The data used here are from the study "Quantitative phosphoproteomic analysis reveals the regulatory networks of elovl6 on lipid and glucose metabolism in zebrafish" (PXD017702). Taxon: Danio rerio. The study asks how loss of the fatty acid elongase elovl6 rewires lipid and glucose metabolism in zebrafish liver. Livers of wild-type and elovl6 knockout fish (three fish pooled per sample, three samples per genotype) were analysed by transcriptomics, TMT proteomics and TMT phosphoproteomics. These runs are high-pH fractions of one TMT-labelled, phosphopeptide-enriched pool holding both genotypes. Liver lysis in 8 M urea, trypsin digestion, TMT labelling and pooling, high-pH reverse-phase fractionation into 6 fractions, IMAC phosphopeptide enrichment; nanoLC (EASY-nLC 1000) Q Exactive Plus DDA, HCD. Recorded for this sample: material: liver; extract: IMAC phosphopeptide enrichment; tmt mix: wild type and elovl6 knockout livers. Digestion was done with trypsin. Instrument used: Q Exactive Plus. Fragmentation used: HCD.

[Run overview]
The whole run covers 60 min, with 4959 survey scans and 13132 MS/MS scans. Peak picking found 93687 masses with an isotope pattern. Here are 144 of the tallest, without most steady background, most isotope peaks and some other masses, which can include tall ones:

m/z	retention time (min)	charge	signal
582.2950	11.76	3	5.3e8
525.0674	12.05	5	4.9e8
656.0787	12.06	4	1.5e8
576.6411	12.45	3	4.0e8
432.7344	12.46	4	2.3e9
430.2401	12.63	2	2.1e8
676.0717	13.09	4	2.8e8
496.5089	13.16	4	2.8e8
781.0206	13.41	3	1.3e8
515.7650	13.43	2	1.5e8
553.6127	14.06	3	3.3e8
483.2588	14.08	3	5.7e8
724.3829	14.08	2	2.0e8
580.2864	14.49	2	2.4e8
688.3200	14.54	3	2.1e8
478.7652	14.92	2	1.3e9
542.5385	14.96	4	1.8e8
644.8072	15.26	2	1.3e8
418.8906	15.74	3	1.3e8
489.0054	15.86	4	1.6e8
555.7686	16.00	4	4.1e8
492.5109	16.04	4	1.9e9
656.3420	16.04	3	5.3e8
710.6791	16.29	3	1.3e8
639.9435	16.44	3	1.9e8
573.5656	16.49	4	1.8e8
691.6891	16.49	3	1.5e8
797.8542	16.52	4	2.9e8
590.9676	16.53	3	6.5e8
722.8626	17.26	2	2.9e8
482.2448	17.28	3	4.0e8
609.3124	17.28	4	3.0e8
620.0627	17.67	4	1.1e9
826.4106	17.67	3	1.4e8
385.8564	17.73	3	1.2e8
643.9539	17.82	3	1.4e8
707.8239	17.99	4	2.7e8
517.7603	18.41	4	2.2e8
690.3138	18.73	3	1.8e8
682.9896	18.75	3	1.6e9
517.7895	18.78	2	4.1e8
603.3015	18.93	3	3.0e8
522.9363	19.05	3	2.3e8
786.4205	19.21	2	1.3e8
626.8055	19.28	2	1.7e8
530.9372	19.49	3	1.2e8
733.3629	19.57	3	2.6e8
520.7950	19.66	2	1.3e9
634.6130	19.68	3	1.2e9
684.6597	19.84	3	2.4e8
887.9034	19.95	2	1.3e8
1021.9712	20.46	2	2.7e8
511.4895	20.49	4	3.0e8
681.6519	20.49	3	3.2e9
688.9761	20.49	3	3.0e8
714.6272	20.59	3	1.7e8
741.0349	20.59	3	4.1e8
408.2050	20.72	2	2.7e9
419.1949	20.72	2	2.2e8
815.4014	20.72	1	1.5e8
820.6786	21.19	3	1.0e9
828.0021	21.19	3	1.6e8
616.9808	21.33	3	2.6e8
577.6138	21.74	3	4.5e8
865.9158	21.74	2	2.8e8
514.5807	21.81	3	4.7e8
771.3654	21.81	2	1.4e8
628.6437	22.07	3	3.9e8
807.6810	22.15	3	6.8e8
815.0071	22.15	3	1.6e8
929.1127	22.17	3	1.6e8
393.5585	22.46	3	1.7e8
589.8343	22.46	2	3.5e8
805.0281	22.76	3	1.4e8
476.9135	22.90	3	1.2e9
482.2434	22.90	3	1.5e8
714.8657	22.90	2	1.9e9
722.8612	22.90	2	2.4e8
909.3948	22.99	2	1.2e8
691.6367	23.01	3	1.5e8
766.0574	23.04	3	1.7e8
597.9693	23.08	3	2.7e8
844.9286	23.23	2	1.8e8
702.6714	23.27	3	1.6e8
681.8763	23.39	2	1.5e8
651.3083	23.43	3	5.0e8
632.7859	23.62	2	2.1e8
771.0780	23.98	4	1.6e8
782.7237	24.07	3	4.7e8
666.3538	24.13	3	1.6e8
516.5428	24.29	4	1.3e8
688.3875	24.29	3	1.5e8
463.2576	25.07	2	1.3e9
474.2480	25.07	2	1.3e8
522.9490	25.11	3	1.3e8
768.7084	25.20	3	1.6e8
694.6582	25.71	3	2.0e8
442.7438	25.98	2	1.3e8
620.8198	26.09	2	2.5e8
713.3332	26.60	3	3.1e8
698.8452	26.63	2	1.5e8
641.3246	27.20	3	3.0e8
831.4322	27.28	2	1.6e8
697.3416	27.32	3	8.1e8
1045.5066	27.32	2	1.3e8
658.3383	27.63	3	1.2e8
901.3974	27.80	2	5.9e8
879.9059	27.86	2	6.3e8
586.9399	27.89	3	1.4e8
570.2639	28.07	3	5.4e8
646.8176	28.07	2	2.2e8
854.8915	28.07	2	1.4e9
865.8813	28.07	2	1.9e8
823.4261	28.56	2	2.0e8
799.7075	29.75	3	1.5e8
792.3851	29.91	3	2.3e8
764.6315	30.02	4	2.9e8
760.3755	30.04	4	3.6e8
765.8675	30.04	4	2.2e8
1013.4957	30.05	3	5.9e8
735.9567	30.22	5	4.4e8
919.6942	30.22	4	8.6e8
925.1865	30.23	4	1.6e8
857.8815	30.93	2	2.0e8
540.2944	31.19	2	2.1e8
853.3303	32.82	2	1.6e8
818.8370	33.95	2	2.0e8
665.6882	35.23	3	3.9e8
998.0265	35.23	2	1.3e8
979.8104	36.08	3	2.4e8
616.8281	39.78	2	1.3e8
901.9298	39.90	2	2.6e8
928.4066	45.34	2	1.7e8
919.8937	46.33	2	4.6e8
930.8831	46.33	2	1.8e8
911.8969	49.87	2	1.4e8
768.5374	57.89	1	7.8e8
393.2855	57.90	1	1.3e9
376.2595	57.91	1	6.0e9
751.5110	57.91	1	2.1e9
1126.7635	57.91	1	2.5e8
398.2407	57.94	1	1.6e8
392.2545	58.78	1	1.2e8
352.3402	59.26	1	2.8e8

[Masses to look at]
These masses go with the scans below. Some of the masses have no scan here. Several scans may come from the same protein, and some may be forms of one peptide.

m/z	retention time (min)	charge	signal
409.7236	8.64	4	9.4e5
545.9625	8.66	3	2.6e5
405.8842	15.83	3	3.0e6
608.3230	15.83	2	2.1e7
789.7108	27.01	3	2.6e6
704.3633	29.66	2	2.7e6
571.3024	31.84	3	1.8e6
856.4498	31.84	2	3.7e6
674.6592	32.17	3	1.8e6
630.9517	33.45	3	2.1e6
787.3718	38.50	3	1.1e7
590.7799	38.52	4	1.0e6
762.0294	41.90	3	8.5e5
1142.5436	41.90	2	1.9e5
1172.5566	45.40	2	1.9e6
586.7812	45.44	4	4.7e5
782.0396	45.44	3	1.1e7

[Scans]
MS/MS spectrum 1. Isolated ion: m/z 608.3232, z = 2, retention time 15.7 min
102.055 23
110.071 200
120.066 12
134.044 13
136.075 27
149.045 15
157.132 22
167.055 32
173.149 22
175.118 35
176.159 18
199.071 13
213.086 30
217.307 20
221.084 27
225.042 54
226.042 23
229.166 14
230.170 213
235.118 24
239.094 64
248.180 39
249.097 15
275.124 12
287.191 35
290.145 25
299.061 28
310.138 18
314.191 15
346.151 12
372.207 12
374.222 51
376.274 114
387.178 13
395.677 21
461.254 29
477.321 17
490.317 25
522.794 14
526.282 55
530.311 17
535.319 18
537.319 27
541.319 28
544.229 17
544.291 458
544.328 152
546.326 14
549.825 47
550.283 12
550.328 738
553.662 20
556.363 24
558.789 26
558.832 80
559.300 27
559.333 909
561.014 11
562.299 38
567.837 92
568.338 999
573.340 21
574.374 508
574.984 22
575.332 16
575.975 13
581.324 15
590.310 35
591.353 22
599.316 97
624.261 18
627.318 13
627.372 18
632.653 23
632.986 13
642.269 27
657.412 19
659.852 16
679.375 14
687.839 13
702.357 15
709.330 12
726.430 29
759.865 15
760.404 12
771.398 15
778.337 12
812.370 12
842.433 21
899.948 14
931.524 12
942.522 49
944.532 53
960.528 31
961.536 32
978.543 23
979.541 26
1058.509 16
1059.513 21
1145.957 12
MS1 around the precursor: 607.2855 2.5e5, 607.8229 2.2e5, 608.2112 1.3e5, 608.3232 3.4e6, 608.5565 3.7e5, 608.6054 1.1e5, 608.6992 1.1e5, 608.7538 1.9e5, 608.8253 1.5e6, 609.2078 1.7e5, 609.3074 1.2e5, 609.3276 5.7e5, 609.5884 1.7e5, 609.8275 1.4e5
Peak identities:
m/z 376.27: y1
m/z 477.32: y2
m/z 574.37: y3
m/z 287.19: b1
m/z 374.22: b2
m/z 461.25: b3
m/z 642.27: b4
m/z 556.36: y3-18
m/z 657.41: y4-98
m/z 544.29: b4-98
m/z 624.26: b4-18
m/z 559.33: p-98^2+
m/z 599.32: p-18^2+
m/z 230.17: intact tag
Best match: (+229.16)-GSST(+79.97)PTK(+229.16), probability 95%
Source protein: C-Jun-amino-terminal kinase-interacting protein 4 isoform X1 (spag9b, A0AC58GWH5)

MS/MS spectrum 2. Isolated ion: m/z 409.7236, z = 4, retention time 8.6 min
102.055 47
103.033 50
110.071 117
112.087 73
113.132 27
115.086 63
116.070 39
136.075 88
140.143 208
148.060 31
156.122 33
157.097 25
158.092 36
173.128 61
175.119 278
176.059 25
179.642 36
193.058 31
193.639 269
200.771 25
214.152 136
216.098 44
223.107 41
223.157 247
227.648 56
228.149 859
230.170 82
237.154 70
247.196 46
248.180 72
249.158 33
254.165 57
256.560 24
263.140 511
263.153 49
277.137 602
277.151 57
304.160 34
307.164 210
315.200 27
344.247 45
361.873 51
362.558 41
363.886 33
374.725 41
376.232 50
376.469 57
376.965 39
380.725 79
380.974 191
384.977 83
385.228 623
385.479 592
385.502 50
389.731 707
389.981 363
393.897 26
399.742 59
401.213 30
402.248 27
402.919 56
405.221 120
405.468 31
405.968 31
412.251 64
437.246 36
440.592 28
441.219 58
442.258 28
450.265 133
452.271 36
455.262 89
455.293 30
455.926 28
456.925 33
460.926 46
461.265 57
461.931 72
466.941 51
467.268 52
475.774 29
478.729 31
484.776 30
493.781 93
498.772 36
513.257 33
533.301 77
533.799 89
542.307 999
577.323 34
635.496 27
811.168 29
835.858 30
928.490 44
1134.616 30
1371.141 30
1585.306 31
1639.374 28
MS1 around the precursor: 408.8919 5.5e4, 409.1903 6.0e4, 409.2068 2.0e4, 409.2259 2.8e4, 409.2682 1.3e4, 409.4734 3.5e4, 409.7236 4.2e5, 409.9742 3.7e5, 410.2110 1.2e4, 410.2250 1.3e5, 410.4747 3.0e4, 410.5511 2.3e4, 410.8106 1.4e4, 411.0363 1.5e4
Peak identities:
m/z 175.12: y1
m/z 304.16: y2
m/z 441.22: y3
m/z 399.74: y4^2+
m/z 450.27: y5^2+
m/z 493.78: y6^2+
m/z 542.31: y7^2+
m/z 361.87: y7^3+
m/z 193.64: b1^2+
m/z 277.14: b2^2+
m/z 158.09: y1-17
m/z 484.78: y6-18^2+
m/z 533.30: y7-18^2+
m/z 533.80: y7-17^2+
m/z 455.29: b2-98
m/z 228.15: b2-98^2+
m/z 385.23: p-98^4+
m/z 405.22: p-18^4+
m/z 405.47: p-17^4+
m/z 102.06: imm(E)
m/z 110.07: imm(H)
m/z 112.09: imm(R-17)
m/z 230.17: intact tag
m/z 385.48: p-98^4+ 13C
Best match: (+229.16)-RS(+79.97)PSTK(+229.16)HER, probability 98%
Source protein: PAX-interacting protein 1 (paxip1, Q5XIY8)

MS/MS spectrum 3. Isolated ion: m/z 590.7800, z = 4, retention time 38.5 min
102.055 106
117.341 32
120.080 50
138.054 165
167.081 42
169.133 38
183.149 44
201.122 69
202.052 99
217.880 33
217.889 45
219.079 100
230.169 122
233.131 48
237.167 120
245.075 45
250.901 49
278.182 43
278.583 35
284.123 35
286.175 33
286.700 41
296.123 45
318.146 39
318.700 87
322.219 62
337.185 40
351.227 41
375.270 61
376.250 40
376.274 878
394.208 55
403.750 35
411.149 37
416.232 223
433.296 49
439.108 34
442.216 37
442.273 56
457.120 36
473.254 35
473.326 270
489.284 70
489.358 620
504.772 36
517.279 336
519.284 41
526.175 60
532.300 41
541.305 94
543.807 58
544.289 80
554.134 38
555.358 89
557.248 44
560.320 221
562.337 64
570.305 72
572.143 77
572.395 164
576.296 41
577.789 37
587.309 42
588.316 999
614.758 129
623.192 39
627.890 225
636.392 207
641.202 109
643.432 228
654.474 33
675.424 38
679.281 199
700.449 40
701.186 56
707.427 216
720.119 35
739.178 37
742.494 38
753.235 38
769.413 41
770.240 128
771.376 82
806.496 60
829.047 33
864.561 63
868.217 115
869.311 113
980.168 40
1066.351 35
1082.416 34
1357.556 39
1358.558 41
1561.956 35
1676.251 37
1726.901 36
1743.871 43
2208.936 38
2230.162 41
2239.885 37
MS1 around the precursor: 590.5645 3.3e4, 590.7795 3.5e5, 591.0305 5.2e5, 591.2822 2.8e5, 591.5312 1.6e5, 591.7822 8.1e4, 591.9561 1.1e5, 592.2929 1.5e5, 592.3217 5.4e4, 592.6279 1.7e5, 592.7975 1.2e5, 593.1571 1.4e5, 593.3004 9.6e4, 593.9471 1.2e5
Peak identities:
m/z 376.27: y1
m/z 489.36: y2
m/z 636.39: y3
m/z 318.70: y3^2+
m/z 707.43: y4
m/z 806.50: y5
m/z 403.75: y5^2+
m/z 416.23: b2
m/z 517.28: b3
m/z 588.32: b4
m/z 572.40: y3-64
m/z 286.70: y3-64^2+
m/z 643.43: y4-64
m/z 742.49: y5-64
m/z 570.31: b4-18
m/z 1357.56: b11-98
m/z 489.28: a3
m/z 560.32: a4
m/z 318.15: int VAM(+15.99)
m/z 739.18: int PS(+79.97)EDDD
m/z 102.06: imm(E)
m/z 230.17: intact tag
m/z 1358.56: b11-98 13C
Best match: (+229.16)-ADTAPS(+79.97)EDDDEVVAM(+15.99)IK(+229.16), probability 99%
Source protein: NFU1 iron-sulfur cluster scaffold homolog, mitochondrial isoform X1 (nfu1, A0AC58G6J7)

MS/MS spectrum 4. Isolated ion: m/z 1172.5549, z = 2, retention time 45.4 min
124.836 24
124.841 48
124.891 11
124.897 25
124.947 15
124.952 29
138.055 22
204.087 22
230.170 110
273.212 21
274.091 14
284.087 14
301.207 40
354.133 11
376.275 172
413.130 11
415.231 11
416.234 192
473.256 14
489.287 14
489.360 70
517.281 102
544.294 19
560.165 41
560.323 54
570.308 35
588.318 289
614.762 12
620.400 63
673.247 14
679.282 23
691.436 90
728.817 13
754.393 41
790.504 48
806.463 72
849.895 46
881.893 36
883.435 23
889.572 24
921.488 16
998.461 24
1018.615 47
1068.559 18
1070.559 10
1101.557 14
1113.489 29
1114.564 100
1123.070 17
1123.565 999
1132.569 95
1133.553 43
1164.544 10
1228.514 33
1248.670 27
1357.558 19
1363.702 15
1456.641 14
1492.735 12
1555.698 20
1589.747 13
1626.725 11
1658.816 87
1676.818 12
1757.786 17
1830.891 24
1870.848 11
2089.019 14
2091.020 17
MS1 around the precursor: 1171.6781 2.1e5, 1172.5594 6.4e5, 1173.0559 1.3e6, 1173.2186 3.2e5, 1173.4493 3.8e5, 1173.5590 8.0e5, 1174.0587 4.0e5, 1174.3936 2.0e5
Against scan 3, the neutral mass is about 16.00 Da lighter. The peaks in common include scan 3's b2, b3, b4, y1 and y2. Shifted by that mass: scan 3's y3 to 620.40, y4 to 691.44, y5 to 790.50.
Peak identities:
m/z 376.28: y1
m/z 489.36: y2
m/z 620.40: y3
m/z 691.44: y4
m/z 790.50: y5
m/z 889.57: y6
m/z 1018.62: y7
m/z 1248.67: y9
m/z 1363.70: y10
m/z 1492.74: y11
m/z 301.21: b1
m/z 416.23: b2
m/z 517.28: b3
m/z 588.32: b4
m/z 1658.82: y13-98
m/z 1830.89: y15-98
m/z 570.31: b4-18
m/z 754.39: b6-98
m/z 883.44: b7-98
m/z 998.46: b8-98
m/z 1113.49: b9-98
m/z 1228.51: b10-98
m/z 1357.56: b11-98
m/z 1555.70: b13-98
m/z 1626.73: b14-98
m/z 1757.79: b15-98
m/z 1870.85: b16-98
m/z 273.21: a1
m/z 489.29: a3
m/z 560.32: a4
m/z 1123.57: p-98^2+
m/z 230.17: intact tag
Best match: (+229.16)-ADTAPS(+79.97)EDDDEVVAMIK(+229.16), probability 99%
Source protein: NFU1 iron-sulfur cluster scaffold homolog, mitochondrial isoform X1 (nfu1, A0AC58G6J7)

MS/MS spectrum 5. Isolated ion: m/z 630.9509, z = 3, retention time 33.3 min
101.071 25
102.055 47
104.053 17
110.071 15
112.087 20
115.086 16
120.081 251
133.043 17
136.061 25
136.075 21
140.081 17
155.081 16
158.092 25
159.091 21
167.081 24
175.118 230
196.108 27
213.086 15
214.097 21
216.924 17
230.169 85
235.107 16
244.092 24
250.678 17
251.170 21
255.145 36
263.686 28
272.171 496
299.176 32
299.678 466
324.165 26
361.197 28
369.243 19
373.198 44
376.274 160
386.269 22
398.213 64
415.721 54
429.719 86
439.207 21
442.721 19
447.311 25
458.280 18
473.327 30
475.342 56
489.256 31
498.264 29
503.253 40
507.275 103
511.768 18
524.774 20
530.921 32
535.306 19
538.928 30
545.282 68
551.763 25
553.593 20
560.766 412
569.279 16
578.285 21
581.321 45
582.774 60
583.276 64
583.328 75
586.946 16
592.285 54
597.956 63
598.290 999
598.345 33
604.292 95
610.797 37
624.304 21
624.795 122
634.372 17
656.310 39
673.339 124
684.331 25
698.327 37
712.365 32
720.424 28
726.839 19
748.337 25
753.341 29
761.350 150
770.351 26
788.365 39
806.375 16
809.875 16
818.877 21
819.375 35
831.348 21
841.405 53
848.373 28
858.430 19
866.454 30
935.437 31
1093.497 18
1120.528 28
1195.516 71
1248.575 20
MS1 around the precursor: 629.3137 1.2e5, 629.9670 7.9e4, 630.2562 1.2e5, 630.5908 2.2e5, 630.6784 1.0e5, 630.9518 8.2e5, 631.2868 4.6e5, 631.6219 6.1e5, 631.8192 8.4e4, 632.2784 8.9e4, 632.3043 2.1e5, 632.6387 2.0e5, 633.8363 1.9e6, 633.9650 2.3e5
Peak identities:
m/z 175.12: y1
m/z 272.17: y2
m/z 386.27: b1
m/z 598.35: b3
m/z 299.68: b3^2+
m/z 858.43: b5
m/z 429.72: b5^2+
m/z 503.25: b6^2+
m/z 1120.53: b7
m/z 560.77: b7^2+
m/z 1248.58: b8
m/z 624.80: b8^2+
m/z 698.33: b9^2+
m/z 726.84: b10^2+
m/z 158.09: y1-17
m/z 255.15: y2-17
m/z 398.21: y4-98
m/z 545.28: y5-98
m/z 673.34: y6-98
m/z 788.37: y7-98
m/z 935.44: y8-98
m/z 1195.52: y10-98
m/z 581.32: b3-17
m/z 712.37: b4-17
m/z 841.41: b5-17
m/z 551.76: b7-18^2+
m/z 761.35: b11-98^2+
m/z 809.88: b12-98^2+
m/z 598.29: p-98^3+
m/z 213.09: int PD
m/z 244.09: int DQ
m/z 101.07: imm(Q)
m/z 102.06: imm(E)
m/z 104.05: imm(M)
m/z 112.09: imm(R-17)
m/z 120.08: imm(F)
m/z 230.17: intact tag
Best match: (+229.16)-RPDMEFDQFGS(+79.97)PR, probability 99%
Source protein: Protein phosphatase 1 regulatory subunit 3C-B (ppp1r3cb, Q6P950)

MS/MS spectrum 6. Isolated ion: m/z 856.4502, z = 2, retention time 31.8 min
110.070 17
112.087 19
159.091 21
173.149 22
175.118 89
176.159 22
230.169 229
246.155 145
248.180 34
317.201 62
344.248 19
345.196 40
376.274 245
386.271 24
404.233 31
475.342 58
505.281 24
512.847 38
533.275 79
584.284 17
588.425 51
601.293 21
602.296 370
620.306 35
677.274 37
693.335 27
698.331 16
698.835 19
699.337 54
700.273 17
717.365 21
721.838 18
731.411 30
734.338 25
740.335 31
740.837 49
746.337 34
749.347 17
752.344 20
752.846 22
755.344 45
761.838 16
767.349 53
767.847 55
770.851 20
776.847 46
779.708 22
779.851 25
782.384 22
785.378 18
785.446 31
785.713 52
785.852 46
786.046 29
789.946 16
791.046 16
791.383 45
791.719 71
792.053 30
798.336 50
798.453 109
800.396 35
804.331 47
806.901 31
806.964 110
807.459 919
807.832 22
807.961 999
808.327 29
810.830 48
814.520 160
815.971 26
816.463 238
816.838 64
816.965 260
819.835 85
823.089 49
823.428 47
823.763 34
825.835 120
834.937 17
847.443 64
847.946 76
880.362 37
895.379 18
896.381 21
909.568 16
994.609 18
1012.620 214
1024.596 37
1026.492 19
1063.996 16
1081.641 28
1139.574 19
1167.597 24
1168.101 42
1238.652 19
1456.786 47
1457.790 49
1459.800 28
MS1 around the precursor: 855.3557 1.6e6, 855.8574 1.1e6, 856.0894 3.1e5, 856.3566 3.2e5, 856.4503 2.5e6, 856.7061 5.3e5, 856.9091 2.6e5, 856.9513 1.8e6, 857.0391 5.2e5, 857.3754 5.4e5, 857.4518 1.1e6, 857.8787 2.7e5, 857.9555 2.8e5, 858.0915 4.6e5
Peak identities:
m/z 376.27: y1
m/z 475.34: y2
m/z 588.43: y3
m/z 814.52: y5
m/z 1012.62: y7
m/z 317.20: b1
m/z 404.23: b2
m/z 533.28: b3
m/z 700.27: b4
m/z 994.61: y7-18
m/z 1081.64: y8-98
m/z 602.30: b4-98
m/z 800.40: b6-98
m/z 880.36: b6-18
m/z 1026.49: b8-98
m/z 1139.57: b9-98
m/z 1238.65: b10-98
m/z 505.28: a3
m/z 807.46: p-98^2+
m/z 847.44: p-18^2+
m/z 230.17: intact tag
m/z 807.96: p-98^2+ 13C
m/z 847.95: p-18^2+ 13C
Best match: (+229.16)-SSES(+79.97)PTPELVK(+229.16), probability 99%
Source protein: C-Jun-amino-terminal kinase-interacting protein 4 isoform X1 (spag9b, A0AC58GWH5)

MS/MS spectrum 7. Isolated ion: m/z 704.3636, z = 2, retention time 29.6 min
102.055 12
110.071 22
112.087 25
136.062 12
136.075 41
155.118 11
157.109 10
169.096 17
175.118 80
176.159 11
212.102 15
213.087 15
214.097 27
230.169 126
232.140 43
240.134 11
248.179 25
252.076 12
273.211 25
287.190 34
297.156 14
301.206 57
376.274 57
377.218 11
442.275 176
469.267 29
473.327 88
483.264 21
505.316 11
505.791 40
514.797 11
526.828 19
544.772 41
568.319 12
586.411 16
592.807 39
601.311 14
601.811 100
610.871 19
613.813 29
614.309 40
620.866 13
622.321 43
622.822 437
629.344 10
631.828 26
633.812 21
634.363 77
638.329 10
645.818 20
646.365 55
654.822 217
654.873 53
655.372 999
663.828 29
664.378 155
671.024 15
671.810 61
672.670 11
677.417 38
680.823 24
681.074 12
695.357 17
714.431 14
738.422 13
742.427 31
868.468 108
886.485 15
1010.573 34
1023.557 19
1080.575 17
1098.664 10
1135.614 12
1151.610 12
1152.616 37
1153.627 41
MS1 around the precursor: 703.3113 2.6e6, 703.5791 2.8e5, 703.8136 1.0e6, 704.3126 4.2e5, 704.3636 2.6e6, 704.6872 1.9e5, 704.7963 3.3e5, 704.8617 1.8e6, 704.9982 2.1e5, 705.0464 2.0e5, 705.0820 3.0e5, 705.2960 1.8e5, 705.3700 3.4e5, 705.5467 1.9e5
Peak identities:
m/z 175.12: y1
m/z 232.14: y2
m/z 442.28: y4
m/z 287.19: b1
m/z 629.34: b5
m/z 742.43: b6
m/z 157.11: y1-18
m/z 568.32: y6-98
m/z 738.42: y8-98
m/z 1023.56: y11-98
m/z 868.47: b8-98
m/z 714.43: a6
m/z 655.37: p-98^2+
m/z 695.36: p-18^2+
m/z 112.09: imm(R-17)
m/z 230.17: intact tag
Best match: (+229.16)-GPSTGLGS(+79.97)PLGR, probability 99%
Source protein: Bridge-like lipid transfer protein family member 1 (bltp1, A0A0R4IES7)

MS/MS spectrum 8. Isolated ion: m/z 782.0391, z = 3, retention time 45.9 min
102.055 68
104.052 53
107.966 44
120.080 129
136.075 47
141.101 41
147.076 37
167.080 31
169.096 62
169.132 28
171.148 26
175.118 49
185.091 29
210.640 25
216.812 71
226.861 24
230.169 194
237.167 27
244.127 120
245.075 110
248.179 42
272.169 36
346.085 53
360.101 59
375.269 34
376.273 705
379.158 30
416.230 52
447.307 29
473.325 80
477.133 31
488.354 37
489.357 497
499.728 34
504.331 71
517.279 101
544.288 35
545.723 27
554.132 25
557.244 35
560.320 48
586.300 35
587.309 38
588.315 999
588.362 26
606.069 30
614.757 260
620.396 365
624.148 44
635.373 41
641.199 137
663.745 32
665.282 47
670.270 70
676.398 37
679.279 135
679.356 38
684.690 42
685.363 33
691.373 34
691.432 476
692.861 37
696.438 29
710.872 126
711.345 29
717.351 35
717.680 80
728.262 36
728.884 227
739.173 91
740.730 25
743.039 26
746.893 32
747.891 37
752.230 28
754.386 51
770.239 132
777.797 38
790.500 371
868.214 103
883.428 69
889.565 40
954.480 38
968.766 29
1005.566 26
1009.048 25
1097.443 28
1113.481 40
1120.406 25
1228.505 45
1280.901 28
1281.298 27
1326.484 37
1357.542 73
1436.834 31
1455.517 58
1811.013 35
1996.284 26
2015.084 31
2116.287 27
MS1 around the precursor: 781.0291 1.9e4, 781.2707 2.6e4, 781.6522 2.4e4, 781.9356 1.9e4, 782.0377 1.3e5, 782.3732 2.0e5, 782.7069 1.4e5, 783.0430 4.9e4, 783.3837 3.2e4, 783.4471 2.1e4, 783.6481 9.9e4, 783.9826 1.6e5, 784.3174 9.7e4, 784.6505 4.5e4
The same neutral mass as scan 4, in a different charge state. Recurring here: that scan's b3, b4, y1, y2, y3, y4, y5 and y6.
Peak identities:
m/z 376.27: y1
m/z 489.36: y2
m/z 620.40: y3
m/z 691.43: y4
m/z 790.50: y5
m/z 889.57: y6
m/z 416.23: b2
m/z 517.28: b3
m/z 588.32: b4
m/z 685.36: b5
m/z 1326.48: b10
m/z 1455.52: b11
m/z 754.39: b6-98
m/z 883.43: b7-98
m/z 1113.48: b9-98
m/z 1228.51: b10-98
m/z 1357.54: b11-98
m/z 560.32: a4
m/z 141.10: int AP-28
m/z 169.10: int AP
m/z 245.08: int ED
m/z 346.09: int DDD
m/z 360.10: int EDD
m/z 624.15: int PS(+79.97)EDD
m/z 739.17: int PS(+79.97)EDDD
m/z 102.06: imm(E)
m/z 104.05: imm(M)
m/z 230.17: intact tag
Best match: (+229.16)-ADTAPS(+79.97)EDDDEVVAMIK(+229.16), probability 99%
Source protein: NFU1 iron-sulfur cluster scaffold homolog, mitochondrial isoform X1 (nfu1, A0AC58G6J7)

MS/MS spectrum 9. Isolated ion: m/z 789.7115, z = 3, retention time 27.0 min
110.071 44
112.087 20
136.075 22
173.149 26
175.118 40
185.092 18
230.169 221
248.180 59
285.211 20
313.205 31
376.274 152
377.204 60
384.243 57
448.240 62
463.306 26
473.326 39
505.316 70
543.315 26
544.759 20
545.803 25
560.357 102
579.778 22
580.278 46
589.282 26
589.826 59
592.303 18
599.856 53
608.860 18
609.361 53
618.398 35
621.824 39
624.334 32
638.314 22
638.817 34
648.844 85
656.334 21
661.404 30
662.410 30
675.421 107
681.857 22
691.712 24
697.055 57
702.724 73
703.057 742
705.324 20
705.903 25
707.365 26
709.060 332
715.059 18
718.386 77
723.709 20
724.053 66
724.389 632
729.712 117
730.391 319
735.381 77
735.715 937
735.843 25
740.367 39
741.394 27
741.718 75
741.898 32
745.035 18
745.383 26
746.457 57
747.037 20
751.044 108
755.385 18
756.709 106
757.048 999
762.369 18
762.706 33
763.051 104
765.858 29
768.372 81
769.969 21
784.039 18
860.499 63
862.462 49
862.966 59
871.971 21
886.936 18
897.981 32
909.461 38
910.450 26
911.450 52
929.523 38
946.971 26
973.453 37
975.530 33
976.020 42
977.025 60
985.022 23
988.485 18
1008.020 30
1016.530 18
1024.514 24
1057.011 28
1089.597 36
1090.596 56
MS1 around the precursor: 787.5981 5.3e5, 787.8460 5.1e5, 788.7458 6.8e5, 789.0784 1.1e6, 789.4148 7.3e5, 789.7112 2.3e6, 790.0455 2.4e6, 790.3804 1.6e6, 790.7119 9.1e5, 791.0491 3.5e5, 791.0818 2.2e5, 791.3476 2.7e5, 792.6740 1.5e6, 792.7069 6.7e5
Peak identities:
m/z 376.27: y1
m/z 505.32: y2
m/z 618.40: y3
m/z 675.42: y4
m/z 746.46: y5
m/z 860.50: y6
m/z 592.30: y8^2+
m/z 648.84: y9^2+
m/z 377.20: b1
m/z 448.24: b2
m/z 929.52: y7-98
m/z 543.32: y8-98^2+
m/z 599.86: y9-98^2+
m/z 755.39: y12-98^2+
m/z 911.45: y15-98^2+
m/z 946.97: y16-98^2+
m/z 384.24: b2-64
m/z 973.45: b8-98
m/z 621.82: b10-98^2+
m/z 705.32: b11-98^2+
m/z 757.05: p-98^3+
m/z 768.37: p-64^3+
m/z 784.04: p-17^3+
m/z 112.09: imm(R-17)
m/z 230.17: intact tag
Best match: (+229.16)-M(+15.99)APQSS(+79.97)GSLRS(+79.97)NAGIEK(+229.16), probability 45%; (+229.16)-M(+15.99)APQSSGS(+79.97)LRS(+79.97)NAGIEK(+229.16), probability 35%; (+229.16)-M(+15.99)APQS(+79.97)SGSLRS(+79.97)NAGIEK(+229.16), probability 15%
Too few site-determining ions to place the modification firmly.
Source protein: Bridge-like lipid transfer protein family member 1 (bltp1, A0A0R4IES7)

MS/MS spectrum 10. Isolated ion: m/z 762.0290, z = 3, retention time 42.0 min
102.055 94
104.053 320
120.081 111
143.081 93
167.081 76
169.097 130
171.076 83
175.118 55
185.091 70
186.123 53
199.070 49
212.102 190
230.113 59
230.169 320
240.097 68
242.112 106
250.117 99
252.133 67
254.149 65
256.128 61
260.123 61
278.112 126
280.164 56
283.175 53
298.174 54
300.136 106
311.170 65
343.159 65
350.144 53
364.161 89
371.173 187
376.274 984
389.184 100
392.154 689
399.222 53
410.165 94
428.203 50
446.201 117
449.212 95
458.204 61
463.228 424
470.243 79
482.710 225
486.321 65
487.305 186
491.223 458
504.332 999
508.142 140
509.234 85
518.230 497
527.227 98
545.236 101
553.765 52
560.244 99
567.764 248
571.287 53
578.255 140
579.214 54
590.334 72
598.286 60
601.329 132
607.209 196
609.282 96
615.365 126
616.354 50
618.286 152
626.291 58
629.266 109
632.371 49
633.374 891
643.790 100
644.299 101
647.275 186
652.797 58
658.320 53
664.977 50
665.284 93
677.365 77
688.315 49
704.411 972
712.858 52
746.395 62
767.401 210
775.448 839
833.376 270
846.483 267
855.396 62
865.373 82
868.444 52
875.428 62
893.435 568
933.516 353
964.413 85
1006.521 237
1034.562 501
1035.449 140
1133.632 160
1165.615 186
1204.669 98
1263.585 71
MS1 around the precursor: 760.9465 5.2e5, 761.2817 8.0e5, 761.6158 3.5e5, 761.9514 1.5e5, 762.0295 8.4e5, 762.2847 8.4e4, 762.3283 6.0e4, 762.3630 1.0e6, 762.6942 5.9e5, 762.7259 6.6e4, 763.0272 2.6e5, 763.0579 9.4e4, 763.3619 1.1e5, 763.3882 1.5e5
Peak identities:
m/z 376.27: y1
m/z 504.33: y2
m/z 633.37: y3
m/z 704.41: y4
m/z 775.45: y5
m/z 846.48: y6
m/z 933.52: y7
m/z 1034.56: y8
m/z 1133.63: y9
m/z 1204.67: y10
m/z 508.14: b4
m/z 607.21: b5
m/z 486.32: y2-18
m/z 487.31: y2-17
m/z 615.37: y3-18
m/z 199.07: b2-98
m/z 410.17: b4-98
m/z 509.23: b5-98
m/z 102.06: a1
m/z 579.21: a5
m/z 143.08: int AA
m/z 167.08: int SP-18
m/z 169.10: int PA
m/z 185.09: int SP
m/z 212.10: int PN
m/z 230.11: int SAA
m/z 242.11: int TSA-18
m/z 256.13: int SPA
m/z 260.12: int TSA
m/z 300.14: int PAM
m/z 311.17: int PNV
m/z 343.16: int SSPA
m/z 371.17: int PAMA
m/z 470.24: int PAMAV
m/z 571.29: int PAMAVT
m/z 104.05: imm(M)
m/z 230.17: intact tag
Best match: (+42.01)-SS(+79.97)PNVSSPAMAVTSAAAEQK(+229.16), probability 90%; (+42.01)-S(+79.97)SPNVSSPAMAVTSAAAEQK(+229.16), probability 5%
Too few site-determining ions to place the modification firmly.
Source protein: Serine/threonine-protein kinase Kist (uhmk1, A0A8M1NB13)

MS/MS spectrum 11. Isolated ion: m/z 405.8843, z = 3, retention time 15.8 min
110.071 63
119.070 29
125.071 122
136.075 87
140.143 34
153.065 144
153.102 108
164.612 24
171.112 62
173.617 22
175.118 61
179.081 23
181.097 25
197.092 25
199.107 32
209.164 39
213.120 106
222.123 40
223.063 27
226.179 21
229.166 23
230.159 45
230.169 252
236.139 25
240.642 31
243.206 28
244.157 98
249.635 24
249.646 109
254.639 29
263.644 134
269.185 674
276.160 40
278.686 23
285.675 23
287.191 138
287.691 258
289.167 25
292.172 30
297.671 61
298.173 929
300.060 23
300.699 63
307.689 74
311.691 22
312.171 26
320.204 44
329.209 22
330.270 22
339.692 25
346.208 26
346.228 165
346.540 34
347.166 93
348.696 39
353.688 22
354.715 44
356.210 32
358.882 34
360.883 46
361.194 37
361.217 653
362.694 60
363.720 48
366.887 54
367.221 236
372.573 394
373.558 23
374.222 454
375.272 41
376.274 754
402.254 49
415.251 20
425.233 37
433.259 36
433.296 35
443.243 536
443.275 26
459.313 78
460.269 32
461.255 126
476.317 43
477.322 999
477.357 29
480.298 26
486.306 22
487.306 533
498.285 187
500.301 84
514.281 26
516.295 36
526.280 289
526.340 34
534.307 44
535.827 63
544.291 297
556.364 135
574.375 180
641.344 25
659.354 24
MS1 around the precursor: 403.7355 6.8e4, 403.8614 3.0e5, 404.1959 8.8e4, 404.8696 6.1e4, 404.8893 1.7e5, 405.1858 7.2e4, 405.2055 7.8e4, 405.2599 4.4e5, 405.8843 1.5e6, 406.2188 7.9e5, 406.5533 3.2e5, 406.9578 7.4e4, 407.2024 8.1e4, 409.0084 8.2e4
The same neutral mass as scan 1, at another charge and at about the same time. The peaks in common include scan 1's b1, b2, b3, y1, y2 and y3.
Peak identities:
m/z 376.27: y1
m/z 477.32: y2
m/z 574.38: y3
m/z 287.69: y3^2+
m/z 287.19: b1
m/z 374.22: b2
m/z 461.26: b3
m/z 459.31: y2-18
m/z 230.16: y2-18^2+
m/z 556.36: y3-18
m/z 278.69: y3-18^2+
m/z 329.21: y4-98^2+
m/z 356.21: b2-18
m/z 443.24: b3-18
m/z 544.29: b4-98
m/z 641.34: b5-98
m/z 346.23: a2
m/z 433.26: a3
m/z 230.17: intact tag
Best match: (+229.16)-GSST(+79.97)PTK(+229.16), probability 95%
Source protein: C-Jun-amino-terminal kinase-interacting protein 4 isoform X1 (spag9b, A0AC58GWH5)

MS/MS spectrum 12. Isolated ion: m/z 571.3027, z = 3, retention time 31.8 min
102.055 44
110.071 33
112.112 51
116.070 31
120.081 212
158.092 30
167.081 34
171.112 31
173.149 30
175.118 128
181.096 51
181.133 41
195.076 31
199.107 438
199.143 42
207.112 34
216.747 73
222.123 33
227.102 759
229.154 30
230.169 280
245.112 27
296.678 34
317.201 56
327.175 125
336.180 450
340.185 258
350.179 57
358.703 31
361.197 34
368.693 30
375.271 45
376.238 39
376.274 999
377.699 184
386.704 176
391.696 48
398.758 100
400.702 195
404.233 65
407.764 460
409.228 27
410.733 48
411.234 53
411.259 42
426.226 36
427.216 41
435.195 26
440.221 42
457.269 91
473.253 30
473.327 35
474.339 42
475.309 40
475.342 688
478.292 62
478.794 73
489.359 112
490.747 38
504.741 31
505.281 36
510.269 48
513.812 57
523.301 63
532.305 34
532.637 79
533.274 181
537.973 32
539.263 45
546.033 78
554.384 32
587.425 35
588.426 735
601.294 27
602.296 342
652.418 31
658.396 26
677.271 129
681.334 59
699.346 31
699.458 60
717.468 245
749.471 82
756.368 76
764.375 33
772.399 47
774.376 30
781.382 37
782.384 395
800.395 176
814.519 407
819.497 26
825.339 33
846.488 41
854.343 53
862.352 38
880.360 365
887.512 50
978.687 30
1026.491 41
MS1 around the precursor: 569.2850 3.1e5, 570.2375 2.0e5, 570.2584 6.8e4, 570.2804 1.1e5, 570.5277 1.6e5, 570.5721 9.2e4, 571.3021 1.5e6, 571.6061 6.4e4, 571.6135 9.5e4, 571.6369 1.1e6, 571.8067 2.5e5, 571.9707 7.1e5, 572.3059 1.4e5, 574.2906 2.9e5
The same neutral mass as scan 6, at another charge and at about the same time. Recurring here: that scan's b1, b2, b3, y1, y2, y3 and y5.
Peak identities:
m/z 376.27: y1
m/z 475.34: y2
m/z 588.43: y3
m/z 717.47: y4
m/z 814.52: y5
m/z 407.76: y5^2+
m/z 317.20: b1
m/z 404.23: b2
m/z 533.27: b3
m/z 699.46: y4-18
m/z 398.76: y5-18^2+
m/z 602.30: b4-98
m/z 699.35: b5-98
m/z 800.40: b6-98
m/z 880.36: b6-18
m/z 1026.49: b8-98
m/z 376.24: a2
m/z 505.28: a3
m/z 171.11: int PT-28
m/z 181.10: int PT-18
m/z 199.11: int PT
m/z 227.10: int PE
m/z 340.19: int PEL
m/z 102.06: imm(E)
m/z 230.17: intact tag
Best match: (+229.16)-SSES(+79.97)PTPELVK(+229.16), probability 99%
Source protein: C-Jun-amino-terminal kinase-interacting protein 4 isoform X1 (spag9b, A0AC58GWH5)

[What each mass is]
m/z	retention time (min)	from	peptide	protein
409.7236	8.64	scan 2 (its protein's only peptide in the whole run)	(+229.16)-RS(+79.97)PSTK(+229.16)HER	paxip1 (rests on one peptide)
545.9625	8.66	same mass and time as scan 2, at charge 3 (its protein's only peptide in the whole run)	(+229.16)-RS(+79.97)PSTK(+229.16)HER	paxip1 (rests on one peptide)
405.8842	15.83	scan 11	(+229.16)-GSST(+79.97)PTK(+229.16)	spag9b
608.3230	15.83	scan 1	(+229.16)-GSST(+79.97)PTK(+229.16)	spag9b
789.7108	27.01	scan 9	(+229.16)-M(+15.99)APQSS(+79.97)GSLRS(+79.97)NAGIEK(+229.16) (site uncertain)	bltp1
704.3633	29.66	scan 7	(+229.16)-GPSTGLGS(+79.97)PLGR	bltp1
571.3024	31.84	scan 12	(+229.16)-SSES(+79.97)PTPELVK(+229.16)	spag9b
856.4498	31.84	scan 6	(+229.16)-SSES(+79.97)PTPELVK(+229.16)	spag9b
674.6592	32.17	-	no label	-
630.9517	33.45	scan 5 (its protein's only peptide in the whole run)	(+229.16)-RPDMEFDQFGS(+79.97)PR	ppp1r3cb (rests on one peptide)
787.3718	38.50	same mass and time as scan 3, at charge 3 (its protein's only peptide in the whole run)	(+229.16)-ADTAPS(+79.97)EDDDEVVAM(+15.99)IK(+229.16)	nfu1 (rests on one peptide)
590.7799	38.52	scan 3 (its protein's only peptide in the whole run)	(+229.16)-ADTAPS(+79.97)EDDDEVVAM(+15.99)IK(+229.16)	nfu1 (rests on one peptide)
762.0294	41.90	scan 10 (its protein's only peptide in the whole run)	(+42.01)-SS(+79.97)PNVSSPAMAVTSAAAEQK(+229.16) (site uncertain)	uhmk1 (rests on one peptide)
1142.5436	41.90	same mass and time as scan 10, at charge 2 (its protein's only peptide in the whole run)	(+42.01)-SS(+79.97)PNVSSPAMAVTSAAAEQK(+229.16) (site uncertain)	uhmk1 (rests on one peptide)
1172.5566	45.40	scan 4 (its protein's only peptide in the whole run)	(+229.16)-ADTAPS(+79.97)EDDDEVVAMIK(+229.16)	nfu1 (rests on one peptide)
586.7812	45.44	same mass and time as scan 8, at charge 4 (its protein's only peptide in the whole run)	(+229.16)-ADTAPS(+79.97)EDDDEVVAMIK(+229.16)	nfu1 (rests on one peptide)
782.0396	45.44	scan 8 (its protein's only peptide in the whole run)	(+229.16)-ADTAPS(+79.97)EDDDEVVAMIK(+229.16)	nfu1 (rests on one peptide)

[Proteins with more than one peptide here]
- Scans 1, 6, 11 and 12: 2 peptides of C-Jun-amino-terminal kinase-interacting protein 4 isoform X1 (spag9b, A0AC58GWH5). These scans cover residues 355-361 and 1243-1253 of its 1308 residues.
- Scans 7 and 9: 2 peptides of Bridge-like lipid transfer protein family member 1 (bltp1, A0A0R4IES7). These scans cover residues 1741-1757 and 4046-4057 of its 4923 residues.